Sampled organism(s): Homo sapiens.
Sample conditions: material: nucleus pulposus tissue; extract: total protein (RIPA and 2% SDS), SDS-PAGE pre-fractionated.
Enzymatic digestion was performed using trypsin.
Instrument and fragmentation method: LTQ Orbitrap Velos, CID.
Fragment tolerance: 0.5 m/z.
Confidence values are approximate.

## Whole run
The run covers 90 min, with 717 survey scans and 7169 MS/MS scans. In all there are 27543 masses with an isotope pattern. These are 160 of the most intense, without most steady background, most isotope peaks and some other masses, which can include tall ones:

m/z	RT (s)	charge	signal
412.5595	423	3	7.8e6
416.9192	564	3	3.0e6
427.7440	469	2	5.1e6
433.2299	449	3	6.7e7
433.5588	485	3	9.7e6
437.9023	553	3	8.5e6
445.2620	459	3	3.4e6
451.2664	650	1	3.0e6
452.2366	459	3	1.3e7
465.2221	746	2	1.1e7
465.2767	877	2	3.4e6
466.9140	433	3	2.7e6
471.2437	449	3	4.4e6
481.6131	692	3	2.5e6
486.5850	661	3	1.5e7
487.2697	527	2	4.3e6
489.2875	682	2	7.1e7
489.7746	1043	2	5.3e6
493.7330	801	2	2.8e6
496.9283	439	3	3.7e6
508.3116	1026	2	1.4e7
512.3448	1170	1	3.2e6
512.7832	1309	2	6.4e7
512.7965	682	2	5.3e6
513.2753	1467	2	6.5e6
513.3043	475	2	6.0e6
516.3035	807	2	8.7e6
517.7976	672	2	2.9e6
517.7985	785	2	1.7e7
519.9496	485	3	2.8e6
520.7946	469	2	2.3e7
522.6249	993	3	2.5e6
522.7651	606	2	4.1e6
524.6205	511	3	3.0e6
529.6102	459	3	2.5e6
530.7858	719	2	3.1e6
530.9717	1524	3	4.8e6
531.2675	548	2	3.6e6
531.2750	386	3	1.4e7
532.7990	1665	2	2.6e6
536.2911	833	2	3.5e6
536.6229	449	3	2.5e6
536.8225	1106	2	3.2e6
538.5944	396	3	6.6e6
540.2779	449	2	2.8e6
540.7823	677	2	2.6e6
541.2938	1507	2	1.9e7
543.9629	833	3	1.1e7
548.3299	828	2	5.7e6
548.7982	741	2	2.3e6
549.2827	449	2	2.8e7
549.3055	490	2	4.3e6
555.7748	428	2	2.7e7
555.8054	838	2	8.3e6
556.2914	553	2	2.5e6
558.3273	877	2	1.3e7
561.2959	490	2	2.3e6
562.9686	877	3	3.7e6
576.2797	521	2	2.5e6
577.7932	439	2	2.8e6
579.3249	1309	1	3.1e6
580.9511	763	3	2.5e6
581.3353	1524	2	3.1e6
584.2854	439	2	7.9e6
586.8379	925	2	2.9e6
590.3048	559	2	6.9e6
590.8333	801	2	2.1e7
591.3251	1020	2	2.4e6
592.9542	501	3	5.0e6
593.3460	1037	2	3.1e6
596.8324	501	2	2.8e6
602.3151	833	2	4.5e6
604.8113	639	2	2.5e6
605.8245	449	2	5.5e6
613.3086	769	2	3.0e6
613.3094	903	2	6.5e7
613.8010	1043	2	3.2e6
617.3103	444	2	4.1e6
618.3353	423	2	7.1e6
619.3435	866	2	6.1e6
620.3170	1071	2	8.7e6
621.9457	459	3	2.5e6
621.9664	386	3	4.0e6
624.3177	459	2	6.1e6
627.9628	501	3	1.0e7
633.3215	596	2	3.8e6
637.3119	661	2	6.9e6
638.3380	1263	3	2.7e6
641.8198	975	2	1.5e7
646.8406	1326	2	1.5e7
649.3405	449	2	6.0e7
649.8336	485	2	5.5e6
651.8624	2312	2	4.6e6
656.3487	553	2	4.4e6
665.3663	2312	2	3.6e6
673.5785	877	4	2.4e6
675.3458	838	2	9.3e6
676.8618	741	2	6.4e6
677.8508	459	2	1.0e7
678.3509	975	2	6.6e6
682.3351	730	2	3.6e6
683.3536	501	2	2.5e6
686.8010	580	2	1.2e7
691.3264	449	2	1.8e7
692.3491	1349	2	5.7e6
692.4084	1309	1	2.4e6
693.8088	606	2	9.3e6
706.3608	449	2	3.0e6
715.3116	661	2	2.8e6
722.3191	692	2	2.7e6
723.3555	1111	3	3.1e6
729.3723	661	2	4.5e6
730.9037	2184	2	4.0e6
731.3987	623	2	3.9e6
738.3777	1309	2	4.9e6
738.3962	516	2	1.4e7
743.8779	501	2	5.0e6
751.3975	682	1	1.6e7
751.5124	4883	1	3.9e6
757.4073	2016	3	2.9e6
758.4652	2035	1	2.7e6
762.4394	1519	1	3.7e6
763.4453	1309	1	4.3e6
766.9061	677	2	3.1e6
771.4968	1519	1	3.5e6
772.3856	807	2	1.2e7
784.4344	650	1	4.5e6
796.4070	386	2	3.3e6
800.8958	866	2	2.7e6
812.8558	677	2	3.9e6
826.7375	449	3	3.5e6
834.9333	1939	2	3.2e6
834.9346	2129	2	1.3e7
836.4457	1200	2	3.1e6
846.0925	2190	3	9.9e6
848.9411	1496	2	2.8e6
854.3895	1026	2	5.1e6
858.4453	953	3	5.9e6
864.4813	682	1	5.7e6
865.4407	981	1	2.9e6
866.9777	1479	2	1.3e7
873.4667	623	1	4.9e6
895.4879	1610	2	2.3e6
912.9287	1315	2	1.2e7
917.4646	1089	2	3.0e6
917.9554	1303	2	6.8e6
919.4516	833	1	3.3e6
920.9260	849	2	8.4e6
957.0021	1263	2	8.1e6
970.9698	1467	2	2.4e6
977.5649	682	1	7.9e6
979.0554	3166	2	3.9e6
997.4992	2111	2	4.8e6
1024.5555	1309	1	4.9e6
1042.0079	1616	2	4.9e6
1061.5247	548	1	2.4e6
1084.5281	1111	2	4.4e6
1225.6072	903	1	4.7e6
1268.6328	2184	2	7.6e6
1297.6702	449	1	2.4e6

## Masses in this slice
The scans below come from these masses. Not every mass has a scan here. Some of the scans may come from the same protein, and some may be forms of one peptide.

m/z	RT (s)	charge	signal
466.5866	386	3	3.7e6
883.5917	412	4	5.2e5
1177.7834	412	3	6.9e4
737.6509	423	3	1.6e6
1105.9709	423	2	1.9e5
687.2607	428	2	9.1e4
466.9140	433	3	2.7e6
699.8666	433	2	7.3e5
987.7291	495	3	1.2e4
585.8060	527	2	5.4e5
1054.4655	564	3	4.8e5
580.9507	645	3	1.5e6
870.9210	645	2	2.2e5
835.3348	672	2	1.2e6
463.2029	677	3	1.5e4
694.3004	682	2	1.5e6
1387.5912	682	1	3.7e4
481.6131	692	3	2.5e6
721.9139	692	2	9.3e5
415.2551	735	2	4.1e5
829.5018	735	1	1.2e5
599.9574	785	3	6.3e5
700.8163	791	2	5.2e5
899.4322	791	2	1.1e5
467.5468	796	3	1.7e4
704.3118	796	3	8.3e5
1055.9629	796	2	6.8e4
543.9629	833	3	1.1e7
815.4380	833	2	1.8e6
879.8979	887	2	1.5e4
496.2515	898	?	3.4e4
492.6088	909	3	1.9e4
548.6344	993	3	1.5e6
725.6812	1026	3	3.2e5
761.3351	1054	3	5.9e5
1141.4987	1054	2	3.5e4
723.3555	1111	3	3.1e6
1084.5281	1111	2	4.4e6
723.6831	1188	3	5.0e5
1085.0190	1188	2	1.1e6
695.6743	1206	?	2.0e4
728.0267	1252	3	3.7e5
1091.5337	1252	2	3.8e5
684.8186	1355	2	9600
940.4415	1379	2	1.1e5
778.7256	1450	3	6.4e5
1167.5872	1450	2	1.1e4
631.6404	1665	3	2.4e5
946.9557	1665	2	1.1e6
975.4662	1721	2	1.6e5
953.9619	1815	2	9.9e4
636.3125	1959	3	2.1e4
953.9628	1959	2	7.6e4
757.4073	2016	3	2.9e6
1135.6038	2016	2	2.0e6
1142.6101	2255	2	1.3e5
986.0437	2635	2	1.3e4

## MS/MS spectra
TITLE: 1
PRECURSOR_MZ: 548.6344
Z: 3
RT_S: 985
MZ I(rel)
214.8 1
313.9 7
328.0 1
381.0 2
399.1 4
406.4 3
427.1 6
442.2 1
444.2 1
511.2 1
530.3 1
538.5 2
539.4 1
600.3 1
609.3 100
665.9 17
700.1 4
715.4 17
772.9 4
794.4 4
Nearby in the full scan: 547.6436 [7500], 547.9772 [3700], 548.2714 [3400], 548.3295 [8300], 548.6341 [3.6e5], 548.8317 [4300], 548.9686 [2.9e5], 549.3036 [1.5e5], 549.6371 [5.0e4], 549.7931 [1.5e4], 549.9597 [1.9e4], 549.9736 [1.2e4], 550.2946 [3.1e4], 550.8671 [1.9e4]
Top hit: VDVIPVNLPGE(me)HGQR (prob. 35%)
Source protein: Fibronectin (FN1, P02751), if the peptide is right
Labelled peaks:
ion	m/z
y11++	609.3
y13++	715.4
y12++	665.9
b3	313.9
b4	427.1
y14++	772.9
a4	399.1
y7	794.4
y11+++	406.4

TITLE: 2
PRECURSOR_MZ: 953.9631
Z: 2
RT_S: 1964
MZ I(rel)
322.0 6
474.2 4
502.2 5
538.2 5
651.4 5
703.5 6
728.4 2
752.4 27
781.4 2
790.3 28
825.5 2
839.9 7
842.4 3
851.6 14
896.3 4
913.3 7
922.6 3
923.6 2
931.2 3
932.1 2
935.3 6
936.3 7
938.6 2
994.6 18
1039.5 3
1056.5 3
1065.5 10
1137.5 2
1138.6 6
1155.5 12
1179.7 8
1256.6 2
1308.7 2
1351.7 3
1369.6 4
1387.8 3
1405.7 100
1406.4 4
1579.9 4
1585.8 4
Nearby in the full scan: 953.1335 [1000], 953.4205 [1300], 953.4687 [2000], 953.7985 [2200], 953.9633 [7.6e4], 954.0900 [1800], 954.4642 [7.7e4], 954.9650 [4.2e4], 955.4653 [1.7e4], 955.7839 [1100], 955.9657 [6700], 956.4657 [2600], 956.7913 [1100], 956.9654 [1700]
Top hit: IDVC(pam)PENAE(me)VTLTDFR (prob. 90%)
Source protein: Cartilage oligomeric matrix protein (COMP, P49747) (or a close relative)
Labelled peaks:
ion	m/z
y12	1405.7
y13++	790.3
y6	752.4
y8	994.6
y7	851.6
b10	1155.5
y9	1065.5
y10	1179.7
b8	913.3
y14++	839.9
y12++	703.5
b10-NH3	1138.6
y5	651.4
y4	538.2
b4	502.2
b14	1585.8
b12	1369.6
y13	1579.9
a4	474.2
b12-H2O	1351.7
b9-NH3	1039.5
b7	842.4
y12-H2O	1387.8
b9	1056.5
y11	1308.7
b11	1256.6
b10-H2O	1137.5
y13-H2O++	781.4
b7-NH3	825.5
b6	728.4

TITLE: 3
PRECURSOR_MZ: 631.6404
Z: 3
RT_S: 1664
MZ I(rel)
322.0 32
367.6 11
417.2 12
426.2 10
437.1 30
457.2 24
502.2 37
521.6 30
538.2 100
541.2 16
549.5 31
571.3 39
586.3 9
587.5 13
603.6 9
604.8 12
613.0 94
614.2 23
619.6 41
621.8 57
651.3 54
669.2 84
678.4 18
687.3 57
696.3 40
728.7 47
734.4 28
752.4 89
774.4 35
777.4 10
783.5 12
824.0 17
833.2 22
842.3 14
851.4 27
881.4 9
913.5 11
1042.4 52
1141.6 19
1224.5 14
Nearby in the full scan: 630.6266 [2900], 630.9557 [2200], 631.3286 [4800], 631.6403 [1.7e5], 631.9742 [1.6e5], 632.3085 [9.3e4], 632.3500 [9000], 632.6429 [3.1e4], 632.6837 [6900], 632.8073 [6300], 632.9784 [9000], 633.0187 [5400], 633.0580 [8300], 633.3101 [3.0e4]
Relative to scan 2, the neutral mass is about 14.01 Da lighter. Shared peaks include scan 2's b4, b7, b8, y4, y5, y6 and y7. Moved by the same mass, divided by the ion's charge: scan 2's b9 to 1042.4, b10 to 1141.6, y12++ to 696.3, y13++ to 783.5, y14++ to 833.2.
Top hit: IDVC(pam)PENAEVTLTDFR (prob. 99%)
Source protein: Cartilage oligomeric matrix protein (COMP, P49747) (or a close relative)
Labelled peaks:
ion	m/z
y4	538.2
b11-H2O++	613.0
y6	752.4
b12-H2O++	669.2
b11++	621.8
y5	651.3
b9	1042.4
b13++	728.7
y12++	696.3
b10++	571.3
b4	502.2
y2	322.0
y3	437.1
b9++	521.6
y6-H2O	734.4
y7	851.4
b8++	457.2
y14++	833.2
b10	1141.6
b12++	678.4
y14-H2O++	824.0
b11-H2O	1224.5
b7	842.3
y13++	783.5
b8	913.5
b14-H2O++	777.4
y7++	426.2
y15-H2O++	881.4

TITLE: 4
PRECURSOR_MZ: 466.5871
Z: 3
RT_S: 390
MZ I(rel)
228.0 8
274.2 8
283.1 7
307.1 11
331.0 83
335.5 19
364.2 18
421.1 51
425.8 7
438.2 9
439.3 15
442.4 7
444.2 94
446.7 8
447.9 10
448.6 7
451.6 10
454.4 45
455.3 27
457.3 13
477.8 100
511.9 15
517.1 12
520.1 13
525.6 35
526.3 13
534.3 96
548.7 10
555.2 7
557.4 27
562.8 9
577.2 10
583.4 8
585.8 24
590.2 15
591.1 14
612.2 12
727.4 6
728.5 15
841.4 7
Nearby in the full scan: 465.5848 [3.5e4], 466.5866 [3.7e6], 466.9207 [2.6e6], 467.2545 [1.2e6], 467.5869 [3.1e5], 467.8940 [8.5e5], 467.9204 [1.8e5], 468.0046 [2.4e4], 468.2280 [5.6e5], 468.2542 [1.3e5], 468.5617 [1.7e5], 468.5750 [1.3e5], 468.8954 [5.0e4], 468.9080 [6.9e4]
Top hit: ARPNC(pam)GGNLLGVR (prob. 99%)
Source protein: Aggrecan core protein (ACAN, P16112)
Labelled peaks:
ion	m/z
b9++	477.8
b10++	534.3
y4	444.2
y3	331.0
b8++	421.1
b10-H2O++	525.6
y5	557.4
y11++	585.8
b6++	335.5
b7++	364.2
y7	728.5
b4	439.3
b12++	612.2
b5++ or b3-H2O	307.1
b11++	562.8
y2	274.2
b2	228.0
b8	841.4
b7	727.4

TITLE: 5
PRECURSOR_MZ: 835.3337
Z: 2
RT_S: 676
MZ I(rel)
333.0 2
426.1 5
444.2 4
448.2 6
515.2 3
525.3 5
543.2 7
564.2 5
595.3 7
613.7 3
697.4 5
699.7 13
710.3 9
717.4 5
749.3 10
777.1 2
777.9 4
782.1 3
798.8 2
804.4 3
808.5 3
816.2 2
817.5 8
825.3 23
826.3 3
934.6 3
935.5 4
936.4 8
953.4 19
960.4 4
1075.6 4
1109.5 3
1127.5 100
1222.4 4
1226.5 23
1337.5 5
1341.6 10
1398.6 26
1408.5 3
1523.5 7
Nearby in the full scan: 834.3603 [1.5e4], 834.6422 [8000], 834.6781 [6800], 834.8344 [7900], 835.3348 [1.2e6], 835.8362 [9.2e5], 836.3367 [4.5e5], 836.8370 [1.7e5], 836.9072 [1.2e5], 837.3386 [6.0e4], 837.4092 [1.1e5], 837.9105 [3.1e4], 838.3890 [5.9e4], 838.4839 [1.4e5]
Top hit: DGVGDVC(pam)QDDFDADK (prob. 99%)
Source protein: Cartilage oligomeric matrix protein (COMP, P49747)
Labelled peaks:
ion	m/z
y9	1127.5
y12	1398.6
y7	825.3
y10	1226.5
y8	953.4
y12++	699.7
y11	1341.6
y13++	749.3
y6	710.3
y8-NH3	936.4
a8	817.5
b6	543.2
y5	595.3
b14	1523.5
y4	448.2
b6-H2O	525.3
b5-H2O	426.1
b7	717.4
b12	1337.5
y9++	564.2
y8-H2O	935.5
b5	444.2
y14++	777.9
b11	1222.4
b10	1075.6
b9	960.4
y7 isotope	826.3
a6	515.2
y10++	613.7
b13	1408.5
y9-H2O	1109.5

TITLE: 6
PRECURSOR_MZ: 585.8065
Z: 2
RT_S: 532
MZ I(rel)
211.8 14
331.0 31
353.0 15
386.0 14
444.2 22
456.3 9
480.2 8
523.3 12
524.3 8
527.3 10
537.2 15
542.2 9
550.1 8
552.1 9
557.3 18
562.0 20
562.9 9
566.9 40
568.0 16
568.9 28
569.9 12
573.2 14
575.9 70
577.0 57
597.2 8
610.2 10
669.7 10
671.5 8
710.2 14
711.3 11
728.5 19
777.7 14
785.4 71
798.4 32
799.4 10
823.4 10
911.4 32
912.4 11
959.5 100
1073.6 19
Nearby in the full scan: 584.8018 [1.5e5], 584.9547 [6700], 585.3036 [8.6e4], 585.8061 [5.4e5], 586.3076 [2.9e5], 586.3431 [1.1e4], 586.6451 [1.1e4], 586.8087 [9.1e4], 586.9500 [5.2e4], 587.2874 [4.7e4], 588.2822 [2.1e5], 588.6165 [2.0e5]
Relative to scan 4, the neutral mass is about 227.14 Da lighter. The peaks in common include that scan's y3, y4, y5 and y7.
Top hit: PNC(pam)GGNLLGVR (prob. 99%)
Source protein: Aggrecan core protein (ACAN, P16112)
Labelled peaks:
ion	m/z
y9	959.5
y8	785.4
y3	331.0
y4	444.2
y10	1073.6
y7	728.5
y5	557.3
y10++	537.2
b3	386.0
b7-NH3	710.2
b8-NH3	823.4
y6	671.5
y9++	480.2
b6-NH3	597.2

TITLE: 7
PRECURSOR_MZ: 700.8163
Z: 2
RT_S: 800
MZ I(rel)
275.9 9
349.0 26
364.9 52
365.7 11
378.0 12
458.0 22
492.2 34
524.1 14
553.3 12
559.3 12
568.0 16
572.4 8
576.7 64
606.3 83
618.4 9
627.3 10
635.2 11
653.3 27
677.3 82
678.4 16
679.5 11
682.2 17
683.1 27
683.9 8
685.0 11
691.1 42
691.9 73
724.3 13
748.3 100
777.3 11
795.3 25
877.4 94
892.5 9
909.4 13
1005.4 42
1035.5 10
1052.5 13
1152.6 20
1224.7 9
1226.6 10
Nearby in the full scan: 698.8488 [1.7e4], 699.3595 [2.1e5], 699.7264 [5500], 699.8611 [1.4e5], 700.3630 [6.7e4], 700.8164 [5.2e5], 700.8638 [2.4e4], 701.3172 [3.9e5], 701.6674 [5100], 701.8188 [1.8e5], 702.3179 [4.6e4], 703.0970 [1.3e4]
Top hit: FTFQEAANE(me)C(pam)R (prob. 90%)
Source protein: Aggrecan core protein (ACAN, P16112)
Labelled peaks:
ion	m/z
y6	748.3
y7	877.4
y4	606.3
y5	677.3
precursor-H2O++	691.9
y9++	576.7
y8	1005.4
y3	492.2
b5	653.3
y2	349.0
b7	795.3
y9	1152.6
y5 isotope	678.4
b9	1052.5
b6	724.3
b8	909.4
b7-H2O	777.3
b5-H2O	635.2
b10	1226.6
b9-NH3	1035.5
y10++	627.3
y10-H2O++	618.4

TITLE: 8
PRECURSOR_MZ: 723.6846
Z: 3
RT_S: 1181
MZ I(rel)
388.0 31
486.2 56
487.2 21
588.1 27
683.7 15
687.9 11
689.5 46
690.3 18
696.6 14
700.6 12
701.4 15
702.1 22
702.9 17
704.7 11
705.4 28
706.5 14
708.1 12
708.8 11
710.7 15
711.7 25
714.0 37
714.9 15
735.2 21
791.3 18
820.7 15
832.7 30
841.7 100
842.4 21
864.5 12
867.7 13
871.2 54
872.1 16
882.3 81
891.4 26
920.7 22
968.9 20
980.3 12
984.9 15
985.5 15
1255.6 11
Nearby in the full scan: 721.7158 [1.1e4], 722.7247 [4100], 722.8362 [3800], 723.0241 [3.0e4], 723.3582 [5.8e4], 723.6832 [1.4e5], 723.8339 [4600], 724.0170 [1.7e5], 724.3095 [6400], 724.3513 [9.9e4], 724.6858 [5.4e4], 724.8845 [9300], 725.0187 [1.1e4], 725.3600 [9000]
Top hit: ITYGETGGNSPVQ(deam)EFTVPGSK (prob. 75%); alternatively ITYGETGGN(deam)SPVQEFTVPGSK (prob. 10%)
The peaks do not settle the modification site.
Source protein: Fibronectin (FN1, P02751)
Labelled peaks (top candidate):
ion	m/z
b16++	841.7
b17-H2O++	882.3
y4	388.0
b16-H2O++	832.7
y6	588.1
b17++	891.4
y7	735.2
y19-H2O++ or b19++	968.9
b15++	791.3
y17++	867.7
y8	864.5
b10	980.3
b14-H2O++	708.8

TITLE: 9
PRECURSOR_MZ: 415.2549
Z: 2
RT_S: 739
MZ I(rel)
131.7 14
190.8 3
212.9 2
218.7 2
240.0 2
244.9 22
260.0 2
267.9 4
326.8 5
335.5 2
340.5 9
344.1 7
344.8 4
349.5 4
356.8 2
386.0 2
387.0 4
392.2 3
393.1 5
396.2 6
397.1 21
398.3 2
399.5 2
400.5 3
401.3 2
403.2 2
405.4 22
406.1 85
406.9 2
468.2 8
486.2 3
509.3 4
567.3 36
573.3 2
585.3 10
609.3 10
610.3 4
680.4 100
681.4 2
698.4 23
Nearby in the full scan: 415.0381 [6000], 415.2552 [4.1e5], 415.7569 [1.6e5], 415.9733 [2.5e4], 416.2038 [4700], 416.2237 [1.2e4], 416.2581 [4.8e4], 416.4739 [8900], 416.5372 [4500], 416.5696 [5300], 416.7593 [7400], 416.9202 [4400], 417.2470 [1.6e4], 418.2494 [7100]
Top hit: EKEVVLL (prob. 95%)
Source protein: Aggrecan core protein (ACAN, P16112) (or a close relative)
Labelled peaks:
ion	m/z
b6-H2O	680.4
precursor-H2O++	406.1
b5-H2O	567.3
b6	698.4
y2	244.9
y1	131.7
b5	585.3
b4-H2O	468.2
y3	344.1
b3	387.0
b4	486.2
b6-H2O isotope	681.4

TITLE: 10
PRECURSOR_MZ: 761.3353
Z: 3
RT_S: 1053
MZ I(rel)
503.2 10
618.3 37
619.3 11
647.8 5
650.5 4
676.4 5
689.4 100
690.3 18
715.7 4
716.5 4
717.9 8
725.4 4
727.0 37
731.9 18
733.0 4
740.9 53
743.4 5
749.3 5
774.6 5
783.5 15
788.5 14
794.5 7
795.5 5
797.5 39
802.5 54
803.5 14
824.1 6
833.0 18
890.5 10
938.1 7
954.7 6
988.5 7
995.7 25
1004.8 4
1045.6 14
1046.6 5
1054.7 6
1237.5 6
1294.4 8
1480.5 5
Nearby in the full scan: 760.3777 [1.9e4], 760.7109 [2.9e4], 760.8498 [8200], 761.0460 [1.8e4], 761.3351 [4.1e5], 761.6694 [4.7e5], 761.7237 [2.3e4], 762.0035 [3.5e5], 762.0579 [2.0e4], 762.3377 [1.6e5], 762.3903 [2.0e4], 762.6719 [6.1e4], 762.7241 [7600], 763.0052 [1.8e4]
Top hit: YEDGFHQC(pam)DAGWLADQTVR (prob. 99%)
Source protein: Aggrecan core protein (ACAN, P16112)
Labelled peaks:
ion	m/z
y6	689.4
y7	802.5
b12++	740.9
b13++	797.5
y5	618.3
y17++	995.7
b14++	833.0
y6 isotope	690.3
b12-H2O++	731.9
y7 isotope	803.5
y9	1045.6
b13-H2O++	788.5
b15++	890.5
y4	503.2
b11	1294.4
y8	988.5
y16++	938.1
b18++	1054.7
b16++	954.7
b10	1237.5
b6	749.3
b11++	647.8
b12	1480.5
y9 isotope	1046.6
b17++	1004.8

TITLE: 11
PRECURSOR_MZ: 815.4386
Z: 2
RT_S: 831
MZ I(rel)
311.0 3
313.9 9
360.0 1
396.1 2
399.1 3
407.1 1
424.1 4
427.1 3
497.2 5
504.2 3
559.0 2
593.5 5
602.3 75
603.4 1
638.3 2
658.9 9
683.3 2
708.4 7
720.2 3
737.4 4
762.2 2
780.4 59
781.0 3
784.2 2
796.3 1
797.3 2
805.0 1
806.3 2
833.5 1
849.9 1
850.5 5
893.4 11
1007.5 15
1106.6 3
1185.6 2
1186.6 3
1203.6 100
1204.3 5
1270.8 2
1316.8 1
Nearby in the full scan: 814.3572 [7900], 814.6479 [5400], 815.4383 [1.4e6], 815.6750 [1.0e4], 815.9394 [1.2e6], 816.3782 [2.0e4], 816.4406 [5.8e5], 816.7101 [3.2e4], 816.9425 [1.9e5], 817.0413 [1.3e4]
Top hit: VDVIPVNLPGEHGQR (prob. 99%)
Source protein: Fibronectin (FN1, P02751)
Labelled peaks:
ion	m/z
y11	1203.6
y11++	602.3
y7	780.4
y9	1007.5
y8	893.4
y12++	658.9
y13++	708.4
y4	497.2
b8	850.5
y11-H2O++	593.5
b7	737.4
b4	427.1
a4	399.1
y10	1106.6
y9++	504.2
y11-NH3	1186.6
y6	683.3
b12	1270.8
y11-H2O	1185.6
b8-NH3	833.5

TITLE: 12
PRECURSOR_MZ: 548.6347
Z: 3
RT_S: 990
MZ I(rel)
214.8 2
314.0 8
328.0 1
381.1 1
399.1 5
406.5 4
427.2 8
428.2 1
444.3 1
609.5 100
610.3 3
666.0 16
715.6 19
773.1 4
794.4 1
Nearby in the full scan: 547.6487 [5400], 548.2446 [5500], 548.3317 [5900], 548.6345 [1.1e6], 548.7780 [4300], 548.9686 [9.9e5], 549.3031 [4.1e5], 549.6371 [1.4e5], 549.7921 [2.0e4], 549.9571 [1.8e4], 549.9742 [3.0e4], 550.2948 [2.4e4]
Top hit: VDVIPVNLPGE(me)HGQR (prob. 40%)
Source protein: Fibronectin (FN1, P02751), if the peptide is right
Labelled peaks:
ion	m/z
y11++	609.5
y13++	715.6
y12++	666.0
b4	427.2
b3	314.0
a4	399.1
y14++	773.1
y11+++	406.5
y7	794.4
b4 isotope	428.2

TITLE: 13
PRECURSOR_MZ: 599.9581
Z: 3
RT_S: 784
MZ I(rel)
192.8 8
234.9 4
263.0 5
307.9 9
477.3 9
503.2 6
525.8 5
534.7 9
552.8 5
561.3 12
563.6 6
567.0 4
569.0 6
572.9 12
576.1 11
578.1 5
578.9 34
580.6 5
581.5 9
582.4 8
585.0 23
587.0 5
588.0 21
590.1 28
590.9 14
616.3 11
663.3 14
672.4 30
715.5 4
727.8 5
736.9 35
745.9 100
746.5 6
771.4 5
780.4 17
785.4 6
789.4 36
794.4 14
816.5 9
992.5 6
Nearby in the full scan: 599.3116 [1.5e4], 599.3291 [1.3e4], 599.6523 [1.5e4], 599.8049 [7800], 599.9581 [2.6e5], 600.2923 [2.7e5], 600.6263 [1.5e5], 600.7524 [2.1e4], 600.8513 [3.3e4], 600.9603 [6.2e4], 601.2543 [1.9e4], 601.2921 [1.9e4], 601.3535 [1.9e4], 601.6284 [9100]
Top hit: (cam)-YSFC(pam)TDHTVLVQTR (prob. 85%)
Source protein: Fibronectin (FN1, P02751)
Labelled peaks:
ion	m/z
y12++	745.9
y13++	789.4
y12-H2O++	736.9
y11++	672.4
y13-H2O++	780.4
y11-H2O++	663.3
y5	616.3
y9++	534.7
b2	307.9
y7	816.5
y8++	477.3
y4	503.2
y9-H2O++	525.8
y6	715.5

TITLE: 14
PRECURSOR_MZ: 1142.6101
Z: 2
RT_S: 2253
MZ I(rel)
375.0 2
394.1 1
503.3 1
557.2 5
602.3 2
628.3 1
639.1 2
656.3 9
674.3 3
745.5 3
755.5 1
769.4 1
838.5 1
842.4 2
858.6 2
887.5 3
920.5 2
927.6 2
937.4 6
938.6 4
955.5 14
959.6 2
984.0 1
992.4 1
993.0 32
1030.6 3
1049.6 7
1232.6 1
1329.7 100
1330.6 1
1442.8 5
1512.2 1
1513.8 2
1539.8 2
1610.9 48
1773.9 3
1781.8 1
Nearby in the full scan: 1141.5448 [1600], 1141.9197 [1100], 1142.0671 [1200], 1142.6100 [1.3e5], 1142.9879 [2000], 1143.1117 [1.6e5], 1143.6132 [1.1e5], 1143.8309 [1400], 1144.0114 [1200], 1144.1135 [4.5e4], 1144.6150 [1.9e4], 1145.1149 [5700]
Top hit: VSLPNYPAIPSDATLE(me)VQSLR (prob. 90%)
Source protein: Aggrecan core protein (ACAN, P16112)
Labelled peaks:
ion	m/z
y12	1329.7
y15	1610.9
y18++	993.0
b9	955.5
b6-H2O	656.3
y19++	1049.6
b9-H2O	937.4
y13	1442.8
y16++	887.5
y6	745.5
y16	1773.9
y9	1030.6
b6	674.3
y14	1513.8
y7	858.6
b15	1539.8
y5	602.3
y8	959.6
y4	503.3
y12 isotope	1330.6

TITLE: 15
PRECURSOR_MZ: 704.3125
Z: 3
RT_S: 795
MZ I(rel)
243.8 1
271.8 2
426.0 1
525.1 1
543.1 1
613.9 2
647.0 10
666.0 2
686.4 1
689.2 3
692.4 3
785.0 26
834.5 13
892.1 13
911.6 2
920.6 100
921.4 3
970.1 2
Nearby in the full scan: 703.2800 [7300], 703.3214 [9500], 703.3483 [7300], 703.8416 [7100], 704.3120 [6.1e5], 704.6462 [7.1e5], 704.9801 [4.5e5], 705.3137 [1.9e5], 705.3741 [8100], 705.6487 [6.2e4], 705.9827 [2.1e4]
Relative to scan 5, the neutral mass is about 441.26 Da heavier. Moved by the same mass, divided by the ion's charge: that scan's y9++ to 785.0 (y13++ here), y10++ to 834.5 (y14++ here), y12++ to 920.6 (y16++ here).
Top hit: DGVGDVC(pam)QDDFDADKVVDK (prob. 90%)
Source protein: Cartilage oligomeric matrix protein (COMP, P49747)
Labelled peaks:
ion	m/z
y16++	920.6
y13++	785.0
y14++	834.5
y15++	892.1
y17+++	647.0
y16+++	613.9
y16-H2O++	911.6

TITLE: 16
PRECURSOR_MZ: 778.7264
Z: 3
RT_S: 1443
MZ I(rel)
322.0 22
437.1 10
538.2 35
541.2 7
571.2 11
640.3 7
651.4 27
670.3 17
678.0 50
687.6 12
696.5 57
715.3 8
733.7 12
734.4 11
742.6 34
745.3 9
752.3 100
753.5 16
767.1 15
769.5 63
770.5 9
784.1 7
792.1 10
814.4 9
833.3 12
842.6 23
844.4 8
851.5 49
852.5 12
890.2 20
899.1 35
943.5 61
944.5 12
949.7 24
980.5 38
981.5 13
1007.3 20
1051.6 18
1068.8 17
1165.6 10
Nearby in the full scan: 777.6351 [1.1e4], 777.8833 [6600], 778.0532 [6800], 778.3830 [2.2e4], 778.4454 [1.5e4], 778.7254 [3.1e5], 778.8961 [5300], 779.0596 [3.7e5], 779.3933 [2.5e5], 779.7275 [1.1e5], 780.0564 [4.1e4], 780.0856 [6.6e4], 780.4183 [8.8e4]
Against scan 3, this peptide measures about 441.26 Da heavier. Recurring here: scan 3's y3, y4, y5, y6, y7 and y12++. Moved by the same mass, divided by the ion's charge: that scan's b4 to 943.5 (b8 here), b8++ to 678.0 (b12++ here), b9++ to 742.6 (b13++ here), b10++ to 792.1 (b14++ here), b11++ to 842.6 (b15++ here).
Top hit: VVDKIDVC(pam)PENAEVTLTDFR (prob. 99%)
Source protein: Cartilage oligomeric matrix protein (COMP, P49747)
Labelled peaks:
ion	m/z
y6	752.3
b7	769.5
b8	943.5
y12++	696.5
b12++	678.0
y7	851.5
y8	980.5
y4	538.2
b16++	899.1
b13++	742.6
y5	651.4
b17++	949.7
b15++	842.6
b18++	1007.3
b16-H2O++ or y15++	890.2
y9	1051.6
y18++	1068.8
b6	670.3
y6 isotope	753.5
y8 isotope	981.5
y7 isotope	852.5
b8 isotope	944.5
y6-H2O	734.4
b14++	792.1
y3	437.1
y10	1165.6
b7 isotope	770.5

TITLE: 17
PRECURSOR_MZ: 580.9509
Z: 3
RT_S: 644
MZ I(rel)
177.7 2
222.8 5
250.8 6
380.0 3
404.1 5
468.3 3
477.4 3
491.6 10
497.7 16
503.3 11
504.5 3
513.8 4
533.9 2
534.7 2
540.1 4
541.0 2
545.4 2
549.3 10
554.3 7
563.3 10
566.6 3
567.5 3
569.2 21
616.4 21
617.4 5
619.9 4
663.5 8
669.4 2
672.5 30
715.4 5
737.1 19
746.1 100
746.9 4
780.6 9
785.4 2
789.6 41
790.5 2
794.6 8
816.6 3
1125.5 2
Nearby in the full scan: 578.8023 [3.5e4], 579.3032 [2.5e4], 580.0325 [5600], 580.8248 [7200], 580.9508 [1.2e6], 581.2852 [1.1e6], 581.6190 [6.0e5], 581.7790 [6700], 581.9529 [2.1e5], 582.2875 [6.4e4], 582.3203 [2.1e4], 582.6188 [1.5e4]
Against scan 13, this peptide measures about 57.02 Da lighter. The peaks in common include that scan's y4, y5, y6, y7, y8++, y11++, y12++ and y13++.
Top hit: YSFC(pam)TDHTVLVQTR (prob. 99%)
Source protein: Fibronectin (FN1, P02751)
Labelled peaks:
ion	m/z
y12++	746.1
y13++	789.6
y11++	672.5
y5	616.4
y12-H2O++	737.1
y12+++	497.7
y4	503.3
y12-H2O+++	491.6
b9++	563.3
y13-H2O++	780.6
y11-H2O++	663.5
y3	404.1
y5 isotope	617.4
y6	715.4
b8++	513.8
b10++	619.9
y4 isotope	504.5
y8++	477.4
y8-H2O++	468.3
y7	816.6
b9	1125.5

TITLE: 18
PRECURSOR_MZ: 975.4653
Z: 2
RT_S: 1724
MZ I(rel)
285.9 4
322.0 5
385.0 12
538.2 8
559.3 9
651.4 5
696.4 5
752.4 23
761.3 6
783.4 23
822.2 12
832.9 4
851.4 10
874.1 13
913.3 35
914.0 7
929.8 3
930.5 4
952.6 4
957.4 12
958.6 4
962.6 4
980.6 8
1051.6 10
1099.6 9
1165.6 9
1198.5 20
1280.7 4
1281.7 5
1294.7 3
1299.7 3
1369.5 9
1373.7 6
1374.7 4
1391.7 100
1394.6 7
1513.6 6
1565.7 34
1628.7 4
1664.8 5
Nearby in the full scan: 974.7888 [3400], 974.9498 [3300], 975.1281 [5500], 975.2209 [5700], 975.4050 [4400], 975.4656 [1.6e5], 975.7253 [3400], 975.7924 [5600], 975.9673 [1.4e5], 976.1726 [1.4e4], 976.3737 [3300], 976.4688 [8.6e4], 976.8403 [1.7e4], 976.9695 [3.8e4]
Against scan 3, the neutral mass is about 57.02 Da heavier. Shared peaks include that scan's y2, y4, y5, y6, y7, y12++, y13++ and y14++. Moved by the same mass: scan 3's b4 to 559.3, b9 to 1099.6, b10 to 1198.5.
Top hit: (cam)-IDVC(pam)PENAEVTLTDFR (prob. 70%)
Source protein: Cartilage oligomeric matrix protein (COMP, P49747) (or a close relative), if the peptide is right
Labelled peaks:
ion	m/z
y12	1391.7
y13	1565.7
y13++	783.4
y6	752.4
b10	1198.5
b3	385.0
y9	1051.6
y7	851.4
b4	559.3
y10	1165.6
b9	1099.6
y8	980.6
y4	538.2
b12-H2O	1394.6
b13	1513.6
y12-H2O	1373.7
y5	651.4
b11-H2O	1281.7
y12++	696.4
y14	1664.8
y2	322.0
y8-H2O	962.6
y14++	832.9
b14	1628.7
b2	285.9
y11	1294.7
b11	1299.7

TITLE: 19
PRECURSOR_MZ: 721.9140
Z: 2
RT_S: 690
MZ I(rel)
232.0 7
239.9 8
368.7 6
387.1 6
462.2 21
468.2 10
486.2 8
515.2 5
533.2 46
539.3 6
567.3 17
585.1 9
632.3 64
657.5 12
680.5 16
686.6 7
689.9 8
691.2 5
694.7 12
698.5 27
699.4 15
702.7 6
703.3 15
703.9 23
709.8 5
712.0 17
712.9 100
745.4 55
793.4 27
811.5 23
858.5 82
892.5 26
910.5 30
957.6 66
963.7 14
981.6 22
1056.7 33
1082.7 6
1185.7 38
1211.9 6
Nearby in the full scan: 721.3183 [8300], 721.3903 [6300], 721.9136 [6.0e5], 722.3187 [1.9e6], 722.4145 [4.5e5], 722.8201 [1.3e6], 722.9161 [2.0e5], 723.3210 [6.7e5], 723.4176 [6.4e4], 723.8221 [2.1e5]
Relative to scan 9, the neutral mass is about 613.32 Da heavier. Shared peaks include that scan's b3, b4 and b6. Moved by the same mass: that scan's y1 to 745.4 (y7 here), y2 to 858.5 (y8 here), y3 to 957.6 (y9 here).
Top hit: EKEVVLLVATEGR (prob. 99%)
Source protein: Aggrecan core protein (ACAN, P16112)
Labelled peaks:
ion	m/z
precursor-H2O++	712.9
y8	858.5
y9	957.6
y6	632.3
y7	745.4
y5	533.2
y11	1185.7
y10	1056.7
b8	910.5
b6	698.5
b7-H2O	793.4
b8-H2O	892.5
b7	811.5
b9	981.6
y4	462.2
b5-H2O	567.3
b6-H2O	680.5
b6 isotope	699.4
b9-H2O	963.7
y12++	657.5
b4-H2O	468.2
b4	486.2
y2	232.0
b3	387.1
b10	1082.7
b11	1211.9
y5-H2O	515.2

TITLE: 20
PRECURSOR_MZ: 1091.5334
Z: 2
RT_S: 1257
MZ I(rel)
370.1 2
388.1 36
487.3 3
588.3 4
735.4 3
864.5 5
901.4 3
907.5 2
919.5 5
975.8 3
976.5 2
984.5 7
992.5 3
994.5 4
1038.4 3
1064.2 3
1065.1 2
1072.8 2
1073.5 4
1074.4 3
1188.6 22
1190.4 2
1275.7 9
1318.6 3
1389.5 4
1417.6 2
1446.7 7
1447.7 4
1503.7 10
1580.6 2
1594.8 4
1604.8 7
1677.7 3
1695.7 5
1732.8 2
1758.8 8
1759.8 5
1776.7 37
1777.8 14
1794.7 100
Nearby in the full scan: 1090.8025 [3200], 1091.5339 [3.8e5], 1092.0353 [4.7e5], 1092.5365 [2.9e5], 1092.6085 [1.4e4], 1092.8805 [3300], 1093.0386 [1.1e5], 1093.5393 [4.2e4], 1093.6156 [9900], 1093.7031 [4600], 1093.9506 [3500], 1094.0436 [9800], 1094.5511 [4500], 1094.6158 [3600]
Top hit: ITYGE(me)TGGNSPVQEFTVPGSK (prob. 85%)
Source protein: Fibronectin (FN1, P02751)
Labelled peaks:
ion	m/z
b17	1794.7
b17-H2O	1776.7
y4	388.1
y11	1188.6
y15	1503.7
y12	1275.7
y19++	984.5
y16	1604.8
y14	1446.7
y8	864.5
b16	1695.7
y13	1389.5
b10	994.5
y6	588.3
b15	1594.8
y9	992.5
y5	487.3
b16-H2O	1677.7
b13	1318.6
y7	735.4
b12	1190.4
y4-H2O	370.1
b9	907.5
b10-H2O	976.5

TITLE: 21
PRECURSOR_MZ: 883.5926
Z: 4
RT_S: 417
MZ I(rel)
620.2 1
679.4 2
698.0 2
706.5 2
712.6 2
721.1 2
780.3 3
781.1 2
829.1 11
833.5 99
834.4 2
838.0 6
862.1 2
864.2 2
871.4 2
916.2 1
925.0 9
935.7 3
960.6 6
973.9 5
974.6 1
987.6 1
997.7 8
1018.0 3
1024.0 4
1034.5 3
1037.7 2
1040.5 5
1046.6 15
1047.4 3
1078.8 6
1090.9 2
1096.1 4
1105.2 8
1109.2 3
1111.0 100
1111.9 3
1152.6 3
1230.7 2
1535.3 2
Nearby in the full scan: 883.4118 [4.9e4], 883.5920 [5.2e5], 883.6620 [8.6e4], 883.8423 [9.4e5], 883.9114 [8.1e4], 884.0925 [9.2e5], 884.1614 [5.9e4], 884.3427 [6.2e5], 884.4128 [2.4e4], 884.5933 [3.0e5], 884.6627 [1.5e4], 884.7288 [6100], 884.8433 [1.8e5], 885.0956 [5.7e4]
Top hit: SNPDQADVDHDFVGDAC(pam)DSDQDQDGDGHQDSR (prob. 99%)
Source protein: Cartilage oligomeric matrix protein (COMP, P49747)
Labelled peaks:
ion	m/z
y30+++	1111.0
b16-H2O++	833.5
y19++	1046.6
y16++	925.0
y30-H2O+++ or y30-NH3+++	1105.2
y27+++	997.7
y15++	838.0
y17++	960.6
y26+++	973.9
y20++	1096.1
y18++	1018.0

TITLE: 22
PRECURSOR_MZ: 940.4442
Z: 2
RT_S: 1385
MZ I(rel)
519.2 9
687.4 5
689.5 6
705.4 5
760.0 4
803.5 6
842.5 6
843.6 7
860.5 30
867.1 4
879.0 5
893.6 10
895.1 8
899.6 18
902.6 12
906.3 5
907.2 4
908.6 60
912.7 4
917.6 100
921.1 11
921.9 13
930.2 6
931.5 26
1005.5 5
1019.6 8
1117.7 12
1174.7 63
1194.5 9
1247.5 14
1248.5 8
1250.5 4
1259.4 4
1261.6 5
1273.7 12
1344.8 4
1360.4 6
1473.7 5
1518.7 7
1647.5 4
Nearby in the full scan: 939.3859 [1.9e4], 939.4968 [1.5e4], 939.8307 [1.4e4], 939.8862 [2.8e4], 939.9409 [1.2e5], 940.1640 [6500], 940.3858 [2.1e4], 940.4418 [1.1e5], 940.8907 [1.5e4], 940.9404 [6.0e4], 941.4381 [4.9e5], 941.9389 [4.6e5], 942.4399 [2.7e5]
Top hit: SC(pam)VC(pam)AVGWAGNGILC(pam)GR at M+1 (prob. 99%)
Source protein: Cartilage oligomeric matrix protein (COMP, P49747)
Labelled peaks:
ion	m/z
y11	1174.7
y8	860.5
b12	1247.5
y12	1273.7
y10	1117.7
y4	519.2
b12 isotope	1248.5
b9	1019.6
y8-NH3	843.6
y14	1518.7
y7	803.5
y6	689.5
y8-H2O	842.5
b14	1473.7
b6	705.4
b6-H2O	687.4
y13	1344.8
y14++	760.0

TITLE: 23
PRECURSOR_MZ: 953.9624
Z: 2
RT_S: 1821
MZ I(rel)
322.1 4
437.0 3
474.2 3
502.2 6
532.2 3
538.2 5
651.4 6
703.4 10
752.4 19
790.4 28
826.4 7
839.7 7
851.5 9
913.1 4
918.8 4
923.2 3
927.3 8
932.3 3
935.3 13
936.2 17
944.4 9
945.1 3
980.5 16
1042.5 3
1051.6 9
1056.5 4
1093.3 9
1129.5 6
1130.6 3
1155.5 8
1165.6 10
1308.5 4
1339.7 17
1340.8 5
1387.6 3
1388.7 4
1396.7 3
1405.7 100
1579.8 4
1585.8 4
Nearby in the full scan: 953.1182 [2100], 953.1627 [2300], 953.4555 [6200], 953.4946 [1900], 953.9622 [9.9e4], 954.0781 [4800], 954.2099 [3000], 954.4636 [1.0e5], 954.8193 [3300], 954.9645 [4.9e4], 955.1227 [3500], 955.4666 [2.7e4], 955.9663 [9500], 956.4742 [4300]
Same precursor as scan 2, but 2 min earlier. A modification may sit on another residue here, which would move the fragments between the two sites. Recurring here: scan 2's y5, y6, y7, y11, y12, y12++, y13 and y13++.
Top hit: IDVC(pam)PE(me)NAEVTLTDFR (prob. 90%)
Source protein: Cartilage oligomeric matrix protein (COMP, P49747) (or a close relative)
Labelled peaks:
ion	m/z
y12	1405.7
y13++	790.4
y6	752.4
y8	980.5
y12++	703.4
y10	1165.6
y9	1051.6
y7	851.5
b8	927.3
b10	1155.5
y5	651.4
b4	502.2
y4	538.2
b14	1585.8
y2	322.1
y12-NH3	1388.7
y13	1579.8
y11	1308.5
b9	1056.5
y12-H2O	1387.6
a4	474.2
precursor-H2O++	945.1

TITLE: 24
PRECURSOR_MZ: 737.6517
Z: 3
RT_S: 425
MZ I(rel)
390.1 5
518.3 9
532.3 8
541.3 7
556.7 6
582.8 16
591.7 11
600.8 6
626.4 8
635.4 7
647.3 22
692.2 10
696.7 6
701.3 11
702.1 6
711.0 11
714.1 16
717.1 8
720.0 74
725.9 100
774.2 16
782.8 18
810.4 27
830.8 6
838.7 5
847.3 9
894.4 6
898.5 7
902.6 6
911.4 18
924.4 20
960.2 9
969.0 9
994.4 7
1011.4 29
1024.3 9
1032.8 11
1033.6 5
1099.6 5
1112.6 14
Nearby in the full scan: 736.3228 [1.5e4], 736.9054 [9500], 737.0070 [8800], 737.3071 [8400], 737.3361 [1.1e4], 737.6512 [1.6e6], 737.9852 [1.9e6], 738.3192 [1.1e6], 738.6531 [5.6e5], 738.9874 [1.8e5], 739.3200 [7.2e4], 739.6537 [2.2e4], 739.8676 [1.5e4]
Top hit: QDGHLWC(pam)STTSNYEQDQK (prob. 99%)
Source protein: Fibronectin (FN1, P02751)
Labelled peaks:
ion	m/z
y8	1011.4
y6	810.4
y5	647.3
y7	924.4
b13++	782.8
b7 or b15++	911.4
y9	1112.6
b12++	701.3
b10-H2O++	591.7
b12-H2O++	692.2
y4	518.3
b14++	847.3
b16++	969.0
b9-H2O++	541.3
b11-H2O++	635.4
y8-NH3	994.4
b15-H2O++	902.6
b7-NH3	894.4
b10++	600.8
y9++	556.7
y13++	830.8
b9	1099.6
y3	390.1

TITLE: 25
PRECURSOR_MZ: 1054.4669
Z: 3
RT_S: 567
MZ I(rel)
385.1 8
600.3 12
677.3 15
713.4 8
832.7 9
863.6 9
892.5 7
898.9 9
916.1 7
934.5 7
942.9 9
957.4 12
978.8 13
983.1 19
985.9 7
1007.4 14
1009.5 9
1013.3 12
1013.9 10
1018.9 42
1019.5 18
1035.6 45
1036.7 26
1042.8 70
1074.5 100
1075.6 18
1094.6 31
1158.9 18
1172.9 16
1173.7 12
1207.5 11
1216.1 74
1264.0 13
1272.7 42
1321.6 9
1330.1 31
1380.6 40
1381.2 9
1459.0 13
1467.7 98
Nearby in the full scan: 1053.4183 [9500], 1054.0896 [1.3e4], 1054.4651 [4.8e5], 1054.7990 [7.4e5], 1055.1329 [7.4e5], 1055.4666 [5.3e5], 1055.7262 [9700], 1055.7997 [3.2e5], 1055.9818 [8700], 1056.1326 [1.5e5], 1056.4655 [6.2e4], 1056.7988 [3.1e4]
Top hit: QVC(pam)TDINEC(pam)ETGQHNC(pam)VPNSVC(pam)INTR (prob. 99%)
Source protein: Cartilage oligomeric matrix protein (COMP, P49747)
Labelled peaks:
ion	m/z
y9	1074.5
y24++	1467.7
y20++	1216.1
b17-H2O++	1035.6
y21++	1272.7
y23++	1380.6
y22++ or b22++	1330.1
y18++	1094.6
y19++	1158.9
y9 isotope	1075.6
y5	677.3
y17++	1007.4
y24+++	978.8
b5-H2O	600.3
b8-NH3	957.4
y7	863.6
b15-H2O++	898.9
y16++	942.9
b6-H2O	713.4
b3-NH3	385.1
y15++	892.5
b16-H2O++	985.9

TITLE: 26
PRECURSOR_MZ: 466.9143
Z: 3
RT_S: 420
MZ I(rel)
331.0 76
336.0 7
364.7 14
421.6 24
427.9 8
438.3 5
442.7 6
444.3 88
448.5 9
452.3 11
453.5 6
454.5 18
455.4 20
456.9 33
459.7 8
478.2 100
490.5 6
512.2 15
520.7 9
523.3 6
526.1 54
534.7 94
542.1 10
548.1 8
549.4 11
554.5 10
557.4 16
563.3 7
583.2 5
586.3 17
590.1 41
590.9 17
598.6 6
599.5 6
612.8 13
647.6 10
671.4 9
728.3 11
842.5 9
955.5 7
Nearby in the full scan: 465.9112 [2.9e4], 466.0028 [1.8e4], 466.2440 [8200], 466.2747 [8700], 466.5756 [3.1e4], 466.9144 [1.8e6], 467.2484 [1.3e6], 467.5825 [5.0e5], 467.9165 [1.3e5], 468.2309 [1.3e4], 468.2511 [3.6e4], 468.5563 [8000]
Compared with scan 4, this peptide measures about 0.98 Da heavier. The peaks in common include that scan's b8++, b9++, b10++, b11++, y3, y4 and y5.
Top hit: ARPN(deam)C(pam)GGNLLGVR (prob. 95%)
Source protein: Aggrecan core protein (ACAN, P16112)
Labelled peaks:
ion	m/z
b9++	478.2
b10++	534.7
y4	444.3
y3	331.0
b8++	421.6
y11++ or a5	586.3
y5	557.4
y7++ or b7++	364.7
b12++	612.8
b7 or y7	728.3
b11-H2O++	554.5
b8	842.5
y6 or b6	671.4
b11++	563.3
b9	955.5

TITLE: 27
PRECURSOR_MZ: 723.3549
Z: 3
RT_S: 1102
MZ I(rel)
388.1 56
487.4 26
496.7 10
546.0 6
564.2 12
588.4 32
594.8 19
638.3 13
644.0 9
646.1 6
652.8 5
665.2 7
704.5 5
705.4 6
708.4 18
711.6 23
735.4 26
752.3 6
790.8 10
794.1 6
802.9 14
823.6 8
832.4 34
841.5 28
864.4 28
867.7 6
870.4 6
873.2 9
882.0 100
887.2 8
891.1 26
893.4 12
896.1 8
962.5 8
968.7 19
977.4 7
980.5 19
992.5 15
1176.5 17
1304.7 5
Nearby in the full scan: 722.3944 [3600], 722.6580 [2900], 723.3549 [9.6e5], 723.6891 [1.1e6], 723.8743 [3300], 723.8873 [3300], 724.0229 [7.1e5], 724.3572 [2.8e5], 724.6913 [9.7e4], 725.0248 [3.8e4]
Against scan 20, the neutral mass is about 14.01 Da lighter. Recurring here: that scan's y4, y5, y6, y7, y8 and y9. Shifted by that mass, divided by the ion's charge: scan 20's b9 to 893.4, b10 to 980.5, b12 to 1176.5, b13 to 1304.7, y19++ to 977.4.
Top hit: ITYGETGGNSPVQEFTVPGSK (prob. 99%)
Source protein: Fibronectin (FN1, P02751)
Labelled peaks:
ion	m/z
b17-H2O++	882.0
y4	388.1
b16-H2O++	832.4
y6	588.4
b16++	841.5
y8	864.4
y5	487.4
y7	735.4
b17++	891.1
b10	980.5
y11++	594.8
b14-H2O++	708.4
b12	1176.5
y9	992.5
y16++	802.9
y12++	638.3
b9	893.4
b5	564.2
y9++	496.7
b15++	790.8
b13-H2O++	644.0
y18++	896.1
b6	665.2
y19++	977.4
y17++	867.7
y16-H2O++	794.1
y15++	752.3
b13	1304.7
b13++	652.8

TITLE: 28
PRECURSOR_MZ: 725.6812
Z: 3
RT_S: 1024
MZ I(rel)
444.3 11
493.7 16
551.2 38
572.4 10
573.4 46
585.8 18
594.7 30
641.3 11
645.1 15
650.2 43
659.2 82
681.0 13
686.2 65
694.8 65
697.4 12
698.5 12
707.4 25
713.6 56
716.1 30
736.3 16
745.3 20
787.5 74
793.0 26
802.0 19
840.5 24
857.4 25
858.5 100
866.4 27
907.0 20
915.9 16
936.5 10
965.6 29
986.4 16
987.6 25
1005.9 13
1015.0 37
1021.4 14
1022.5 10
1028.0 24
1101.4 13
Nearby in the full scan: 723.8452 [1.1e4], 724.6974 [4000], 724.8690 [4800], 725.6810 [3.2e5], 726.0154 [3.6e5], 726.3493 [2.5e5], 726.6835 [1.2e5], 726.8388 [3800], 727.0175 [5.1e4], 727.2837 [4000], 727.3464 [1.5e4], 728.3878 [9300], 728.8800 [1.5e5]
Top hit: C(pam)EVM(ox)HGIEDSEATLEVVVK (prob. 95%)
Source protein: Aggrecan core protein (ACAN, P16112)
Labelled peaks:
ion	m/z
y8	858.5
b11++	659.2
y7	787.5
b12++	694.8
y5	573.4
b9++	551.2
b18++	1015.0
b10++	594.7
b17++	965.6
b15++	866.4
b14-H2O++	793.0
y13-H2O++	707.4
b7	857.4
y9	987.6
y8-H2O	840.5
b16-H2O++	907.0
b13++ or y14++	745.3
b14++	802.0
b10-H2O++ or y16-H2O+++	585.8
b16++	915.9
b8	986.4
b9	1101.4
b18-H2O++	1005.9
y4	444.3
y17++	936.5

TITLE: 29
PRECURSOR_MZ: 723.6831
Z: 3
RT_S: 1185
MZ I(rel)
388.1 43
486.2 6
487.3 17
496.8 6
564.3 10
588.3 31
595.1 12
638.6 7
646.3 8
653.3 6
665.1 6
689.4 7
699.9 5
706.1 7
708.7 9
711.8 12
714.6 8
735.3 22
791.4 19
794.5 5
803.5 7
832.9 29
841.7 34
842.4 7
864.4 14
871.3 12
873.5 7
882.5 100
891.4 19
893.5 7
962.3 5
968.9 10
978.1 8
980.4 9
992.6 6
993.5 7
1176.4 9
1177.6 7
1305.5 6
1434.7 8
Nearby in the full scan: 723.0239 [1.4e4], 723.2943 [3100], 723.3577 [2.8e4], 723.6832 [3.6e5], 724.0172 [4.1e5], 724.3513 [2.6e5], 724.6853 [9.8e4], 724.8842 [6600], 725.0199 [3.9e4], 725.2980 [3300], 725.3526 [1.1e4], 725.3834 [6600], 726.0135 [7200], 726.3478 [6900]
Against scan 27, this peptide measures about 0.98 Da heavier. Recurring here: that scan's b17++, y4, y5, y6, y7, y8, y11++ and y12++.
Top hit: ITYGETGGNSPVQ(deam)EFTVPGSK (prob. 90%)
Source protein: Fibronectin (FN1, P02751)
Labelled peaks:
ion	m/z
b17-H2O++	882.5
y4	388.1
b16++	841.7
y6	588.3
b16-H2O++	832.9
y7	735.3
b15++	791.4
b17++	891.4
y5	487.3
y8	864.4
y11++	595.1
b5	564.3
b19++ or y19-H2O++	968.9
b10	980.4
b12	1176.4
b14-H2O++	708.7
y19++	978.1
b14	1434.7
y16++	803.5
y12++	638.6
y9	993.5
b9	893.5
b13++	653.3
b13	1305.5
y16-H2O++	794.5
b10-H2O	962.3

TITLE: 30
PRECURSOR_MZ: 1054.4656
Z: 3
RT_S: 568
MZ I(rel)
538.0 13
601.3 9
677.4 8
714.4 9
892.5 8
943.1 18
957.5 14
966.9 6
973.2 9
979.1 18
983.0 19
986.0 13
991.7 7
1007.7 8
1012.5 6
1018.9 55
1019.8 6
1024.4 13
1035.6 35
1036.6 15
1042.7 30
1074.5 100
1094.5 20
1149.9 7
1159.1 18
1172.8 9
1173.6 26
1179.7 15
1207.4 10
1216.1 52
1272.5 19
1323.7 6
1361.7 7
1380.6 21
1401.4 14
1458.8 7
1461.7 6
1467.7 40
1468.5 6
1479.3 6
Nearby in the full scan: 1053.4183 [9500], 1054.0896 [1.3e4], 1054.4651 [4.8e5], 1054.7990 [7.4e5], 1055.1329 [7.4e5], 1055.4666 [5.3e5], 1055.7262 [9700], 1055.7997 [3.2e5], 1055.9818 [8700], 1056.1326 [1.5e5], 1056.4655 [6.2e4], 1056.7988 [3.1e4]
Same precursor as scan 25 and at about the same time. Recurring here: scan 25's y17++, y18++, y19++, y20++, y21++, y23++, y24++ and y24+++.
Top hit: QVC(pam)TDINEC(pam)ETGQHNC(pam)VPNSVC(pam)INTR (prob. 99%)
Source protein: Cartilage oligomeric matrix protein (COMP, P49747)
Labelled peaks:
ion	m/z
y9	1074.5
y20++	1216.1
y24++	1467.7
b17-H2O++	1035.6
y10	1173.6
y23++	1380.6
y18++	1094.5
y21++	1272.5
y24+++	979.1
y16++	943.1
y19++	1159.1
b8-NH3	957.5
b16-H2O++	986.0
y9++	538.0
b5-NH3	601.3
b6-NH3	714.4
y15++	892.5
y5	677.4
y17++	1007.7
b11-NH3	1361.7
y24-H2O++	1458.8
y12	1461.7

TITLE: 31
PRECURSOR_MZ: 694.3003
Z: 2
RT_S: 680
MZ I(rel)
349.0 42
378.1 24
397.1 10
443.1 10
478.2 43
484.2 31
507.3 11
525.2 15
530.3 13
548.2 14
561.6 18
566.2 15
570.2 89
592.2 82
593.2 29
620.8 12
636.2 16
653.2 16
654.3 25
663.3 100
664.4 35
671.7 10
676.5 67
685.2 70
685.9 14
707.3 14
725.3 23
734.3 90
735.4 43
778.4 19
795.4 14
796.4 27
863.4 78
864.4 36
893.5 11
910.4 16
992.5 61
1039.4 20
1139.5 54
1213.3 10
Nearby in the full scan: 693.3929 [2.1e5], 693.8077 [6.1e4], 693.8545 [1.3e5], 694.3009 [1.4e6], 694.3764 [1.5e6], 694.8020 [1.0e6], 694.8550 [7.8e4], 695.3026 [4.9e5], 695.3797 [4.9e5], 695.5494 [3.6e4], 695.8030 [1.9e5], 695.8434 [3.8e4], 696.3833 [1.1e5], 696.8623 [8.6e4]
Compared with scan 7, the neutral mass is about 13.03 Da lighter. Recurring here: that scan's y2. Moved by the same mass, divided by the ion's charge: that scan's b9 to 1039.4, y8 to 992.5, y9 to 1139.5, y9++ to 570.2, y10++ to 620.8.
Top hit: FTFQ(deam)EAANEC(pam)R (prob. 98%)
Source protein: Aggrecan core protein (ACAN, P16112)
Labelled peaks:
ion	m/z
y5	663.3
y6	734.3
y9++	570.2
y4	592.2
y7	863.4
precursor-H2O++	685.2
y8	992.5
y9	1139.5
y3	478.2
y6 isotope	735.4
y2	349.0
y7 isotope	864.4
y5 isotope	664.4
y4 isotope	593.2
b7	796.4
b5	654.3
b3-H2O	378.1
b6	725.3
b9	1039.4
b7-H2O	778.4
b5-H2O	636.2
b8	910.4
b4	525.2
b6-H2O	707.3
y10++	620.8
b8-NH3	893.5
b4-H2O	507.3

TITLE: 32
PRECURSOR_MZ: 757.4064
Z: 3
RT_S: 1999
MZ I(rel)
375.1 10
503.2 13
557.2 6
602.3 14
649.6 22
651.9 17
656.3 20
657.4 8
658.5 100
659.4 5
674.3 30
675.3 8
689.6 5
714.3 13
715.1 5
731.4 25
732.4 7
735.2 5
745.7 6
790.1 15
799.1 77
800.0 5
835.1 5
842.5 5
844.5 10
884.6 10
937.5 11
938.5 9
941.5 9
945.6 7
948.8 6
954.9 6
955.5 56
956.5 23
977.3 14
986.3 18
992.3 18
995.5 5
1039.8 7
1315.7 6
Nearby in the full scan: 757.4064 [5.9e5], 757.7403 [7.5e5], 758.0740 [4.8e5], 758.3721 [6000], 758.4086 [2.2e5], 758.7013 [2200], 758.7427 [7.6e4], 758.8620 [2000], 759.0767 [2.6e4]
Against scan 14, the neutral mass is about 14.01 Da lighter. Shared peaks include that scan's b6, b9, y4 and y5. Shifted by that mass, divided by the ion's charge: scan 14's y6 to 731.4, y7 to 844.5, y8 to 945.6, y12 to 1315.7, y18++ to 986.3.
Top hit: VSLPNYPAIPSDATLEVQSLR (prob. 99%)
Source protein: Aggrecan core protein (ACAN, P16112)
Labelled peaks:
ion	m/z
y12++	658.5
y15++	799.1
b9	955.5
b6	674.3
y6	731.4
b9 isotope	956.5
y12-H2O++	649.6
b6-H2O	656.3
y18++	986.3
b19++	992.3
y15-H2O++	790.1
y5	602.3
y4	503.2
y17++ or b9-H2O	937.5
y3	375.1
y7	844.5
b17++	884.6
b6 isotope	675.3
b6-H2O isotope	657.4
y8	945.6
y6 isotope	732.4
b20-H2O++	1039.8
b18++	948.8
y12	1315.7
b8	842.5
b16++	835.1

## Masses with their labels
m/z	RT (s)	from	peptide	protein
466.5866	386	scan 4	ARPNC(pam)GGNLLGVR	ACAN
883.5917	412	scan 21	SNPDQADVDHDFVGDAC(pam)DSDQDQDGDGHQDSR	COMP
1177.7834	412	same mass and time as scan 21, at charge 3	SNPDQADVDHDFVGDAC(pam)DSDQDQDGDGHQDSR	COMP
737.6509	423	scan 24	QDGHLWC(pam)STTSNYEQDQK	FN1
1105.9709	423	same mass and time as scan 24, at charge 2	QDGHLWC(pam)STTSNYEQDQK	FN1
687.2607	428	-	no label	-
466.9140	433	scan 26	ARPN(deam)C(pam)GGNLLGVR	ACAN
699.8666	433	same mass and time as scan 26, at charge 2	ARPN(deam)C(pam)GGNLLGVR	ACAN
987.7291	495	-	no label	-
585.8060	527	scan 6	PNC(pam)GGNLLGVR	ACAN
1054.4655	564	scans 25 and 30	QVC(pam)TDINEC(pam)ETGQHNC(pam)VPNSVC(pam)INTR	COMP
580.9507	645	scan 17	YSFC(pam)TDHTVLVQTR	FN1
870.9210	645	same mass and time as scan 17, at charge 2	YSFC(pam)TDHTVLVQTR	FN1
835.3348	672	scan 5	DGVGDVC(pam)QDDFDADK	COMP
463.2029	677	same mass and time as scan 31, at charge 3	FTFQ(deam)EAANEC(pam)R	ACAN
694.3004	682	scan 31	FTFQ(deam)EAANEC(pam)R	ACAN
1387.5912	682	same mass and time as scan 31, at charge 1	FTFQ(deam)EAANEC(pam)R	ACAN
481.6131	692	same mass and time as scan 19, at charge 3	EKEVVLLVATEGR	ACAN
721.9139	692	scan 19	EKEVVLLVATEGR	ACAN
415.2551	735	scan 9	EKEVVLL	ACAN (or a close relative)
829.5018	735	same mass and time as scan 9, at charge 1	EKEVVLL	ACAN (or a close relative)
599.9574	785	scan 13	(cam)-YSFC(pam)TDHTVLVQTR	FN1
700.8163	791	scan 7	FTFQEAANE(me)C(pam)R	ACAN
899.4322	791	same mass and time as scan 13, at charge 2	(cam)-YSFC(pam)TDHTVLVQTR	FN1
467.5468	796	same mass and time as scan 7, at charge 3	FTFQEAANE(me)C(pam)R	ACAN
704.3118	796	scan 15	DGVGDVC(pam)QDDFDADKVVDK	COMP
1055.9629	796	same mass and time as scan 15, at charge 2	DGVGDVC(pam)QDDFDADKVVDK	COMP
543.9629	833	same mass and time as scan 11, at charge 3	VDVIPVNLPGEHGQR	FN1
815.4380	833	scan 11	VDVIPVNLPGEHGQR	FN1
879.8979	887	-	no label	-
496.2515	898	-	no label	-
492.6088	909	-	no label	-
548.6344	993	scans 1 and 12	VDVIPVNLPGE(me)HGQR (only a guess)	FN1, if the peptide is right
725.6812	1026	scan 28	C(pam)EVM(ox)HGIEDSEATLEVVVK	ACAN
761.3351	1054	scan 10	YEDGFHQC(pam)DAGWLADQTVR	ACAN
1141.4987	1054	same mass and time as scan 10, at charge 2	YEDGFHQC(pam)DAGWLADQTVR	ACAN
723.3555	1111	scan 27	ITYGETGGNSPVQEFTVPGSK	FN1
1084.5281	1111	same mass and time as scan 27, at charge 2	ITYGETGGNSPVQEFTVPGSK	FN1
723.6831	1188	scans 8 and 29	ITYGETGGNSPVQ(deam)EFTVPGSK	FN1
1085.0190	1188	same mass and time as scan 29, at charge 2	ITYGETGGNSPVQ(deam)EFTVPGSK	FN1
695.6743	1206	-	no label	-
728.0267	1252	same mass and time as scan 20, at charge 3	ITYGE(me)TGGNSPVQEFTVPGSK	FN1
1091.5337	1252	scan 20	ITYGE(me)TGGNSPVQEFTVPGSK	FN1
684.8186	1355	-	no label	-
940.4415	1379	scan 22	SC(pam)VC(pam)AVGWAGNGILC(pam)GR at M+1	COMP
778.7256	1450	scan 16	VVDKIDVC(pam)PENAEVTLTDFR	COMP
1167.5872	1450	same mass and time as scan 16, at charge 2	VVDKIDVC(pam)PENAEVTLTDFR	COMP
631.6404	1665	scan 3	IDVC(pam)PENAEVTLTDFR	COMP (or a close relative)
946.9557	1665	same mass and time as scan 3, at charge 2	IDVC(pam)PENAEVTLTDFR	COMP (or a close relative)
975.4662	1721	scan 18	(cam)-IDVC(pam)PENAEVTLTDFR (uncertain)	COMP (or a close relative), if the peptide is right
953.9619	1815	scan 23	IDVC(pam)PE(me)NAEVTLTDFR	COMP (or a close relative)
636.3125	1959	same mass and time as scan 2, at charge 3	IDVC(pam)PENAE(me)VTLTDFR	COMP (or a close relative)
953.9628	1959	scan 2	IDVC(pam)PENAE(me)VTLTDFR	COMP (or a close relative)
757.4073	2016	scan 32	VSLPNYPAIPSDATLEVQSLR	ACAN
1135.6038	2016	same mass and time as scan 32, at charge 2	VSLPNYPAIPSDATLEVQSLR	ACAN
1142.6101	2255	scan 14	VSLPNYPAIPSDATLE(me)VQSLR	ACAN
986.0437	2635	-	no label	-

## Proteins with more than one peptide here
- Scans 2, 3, 5, 15, 16, 21, 22, 23, 25 and 30: 7 peptides of Cartilage oligomeric matrix protein (COMP, P49747). These scans cover residues 176-201, 252-268, 414-445 and 498-532 of its 757 residues. 1 of the peptides could also come from a close relative. Scan 18 may belong here too.
- Scans 4, 6, 7, 9, 10, 14, 19, 26, 28, 31 and 32: 8 peptides of Aggrecan core protein (ACAN, P16112). These scans cover residues 81-93, 104-124, 133-151, 192-210, 264-274 and 314-326 of its 2530 residues. 1 of the peptides could also come from a close relative.
- Scans 8, 11, 13, 17, 20, 24, 27 and 29: 4 peptides of Fibronectin (FN1, P02751). These scans cover residues 380-411, 939-953 and 1571-1591 of its 2477 residues. Scans 1 and 12 may belong here too.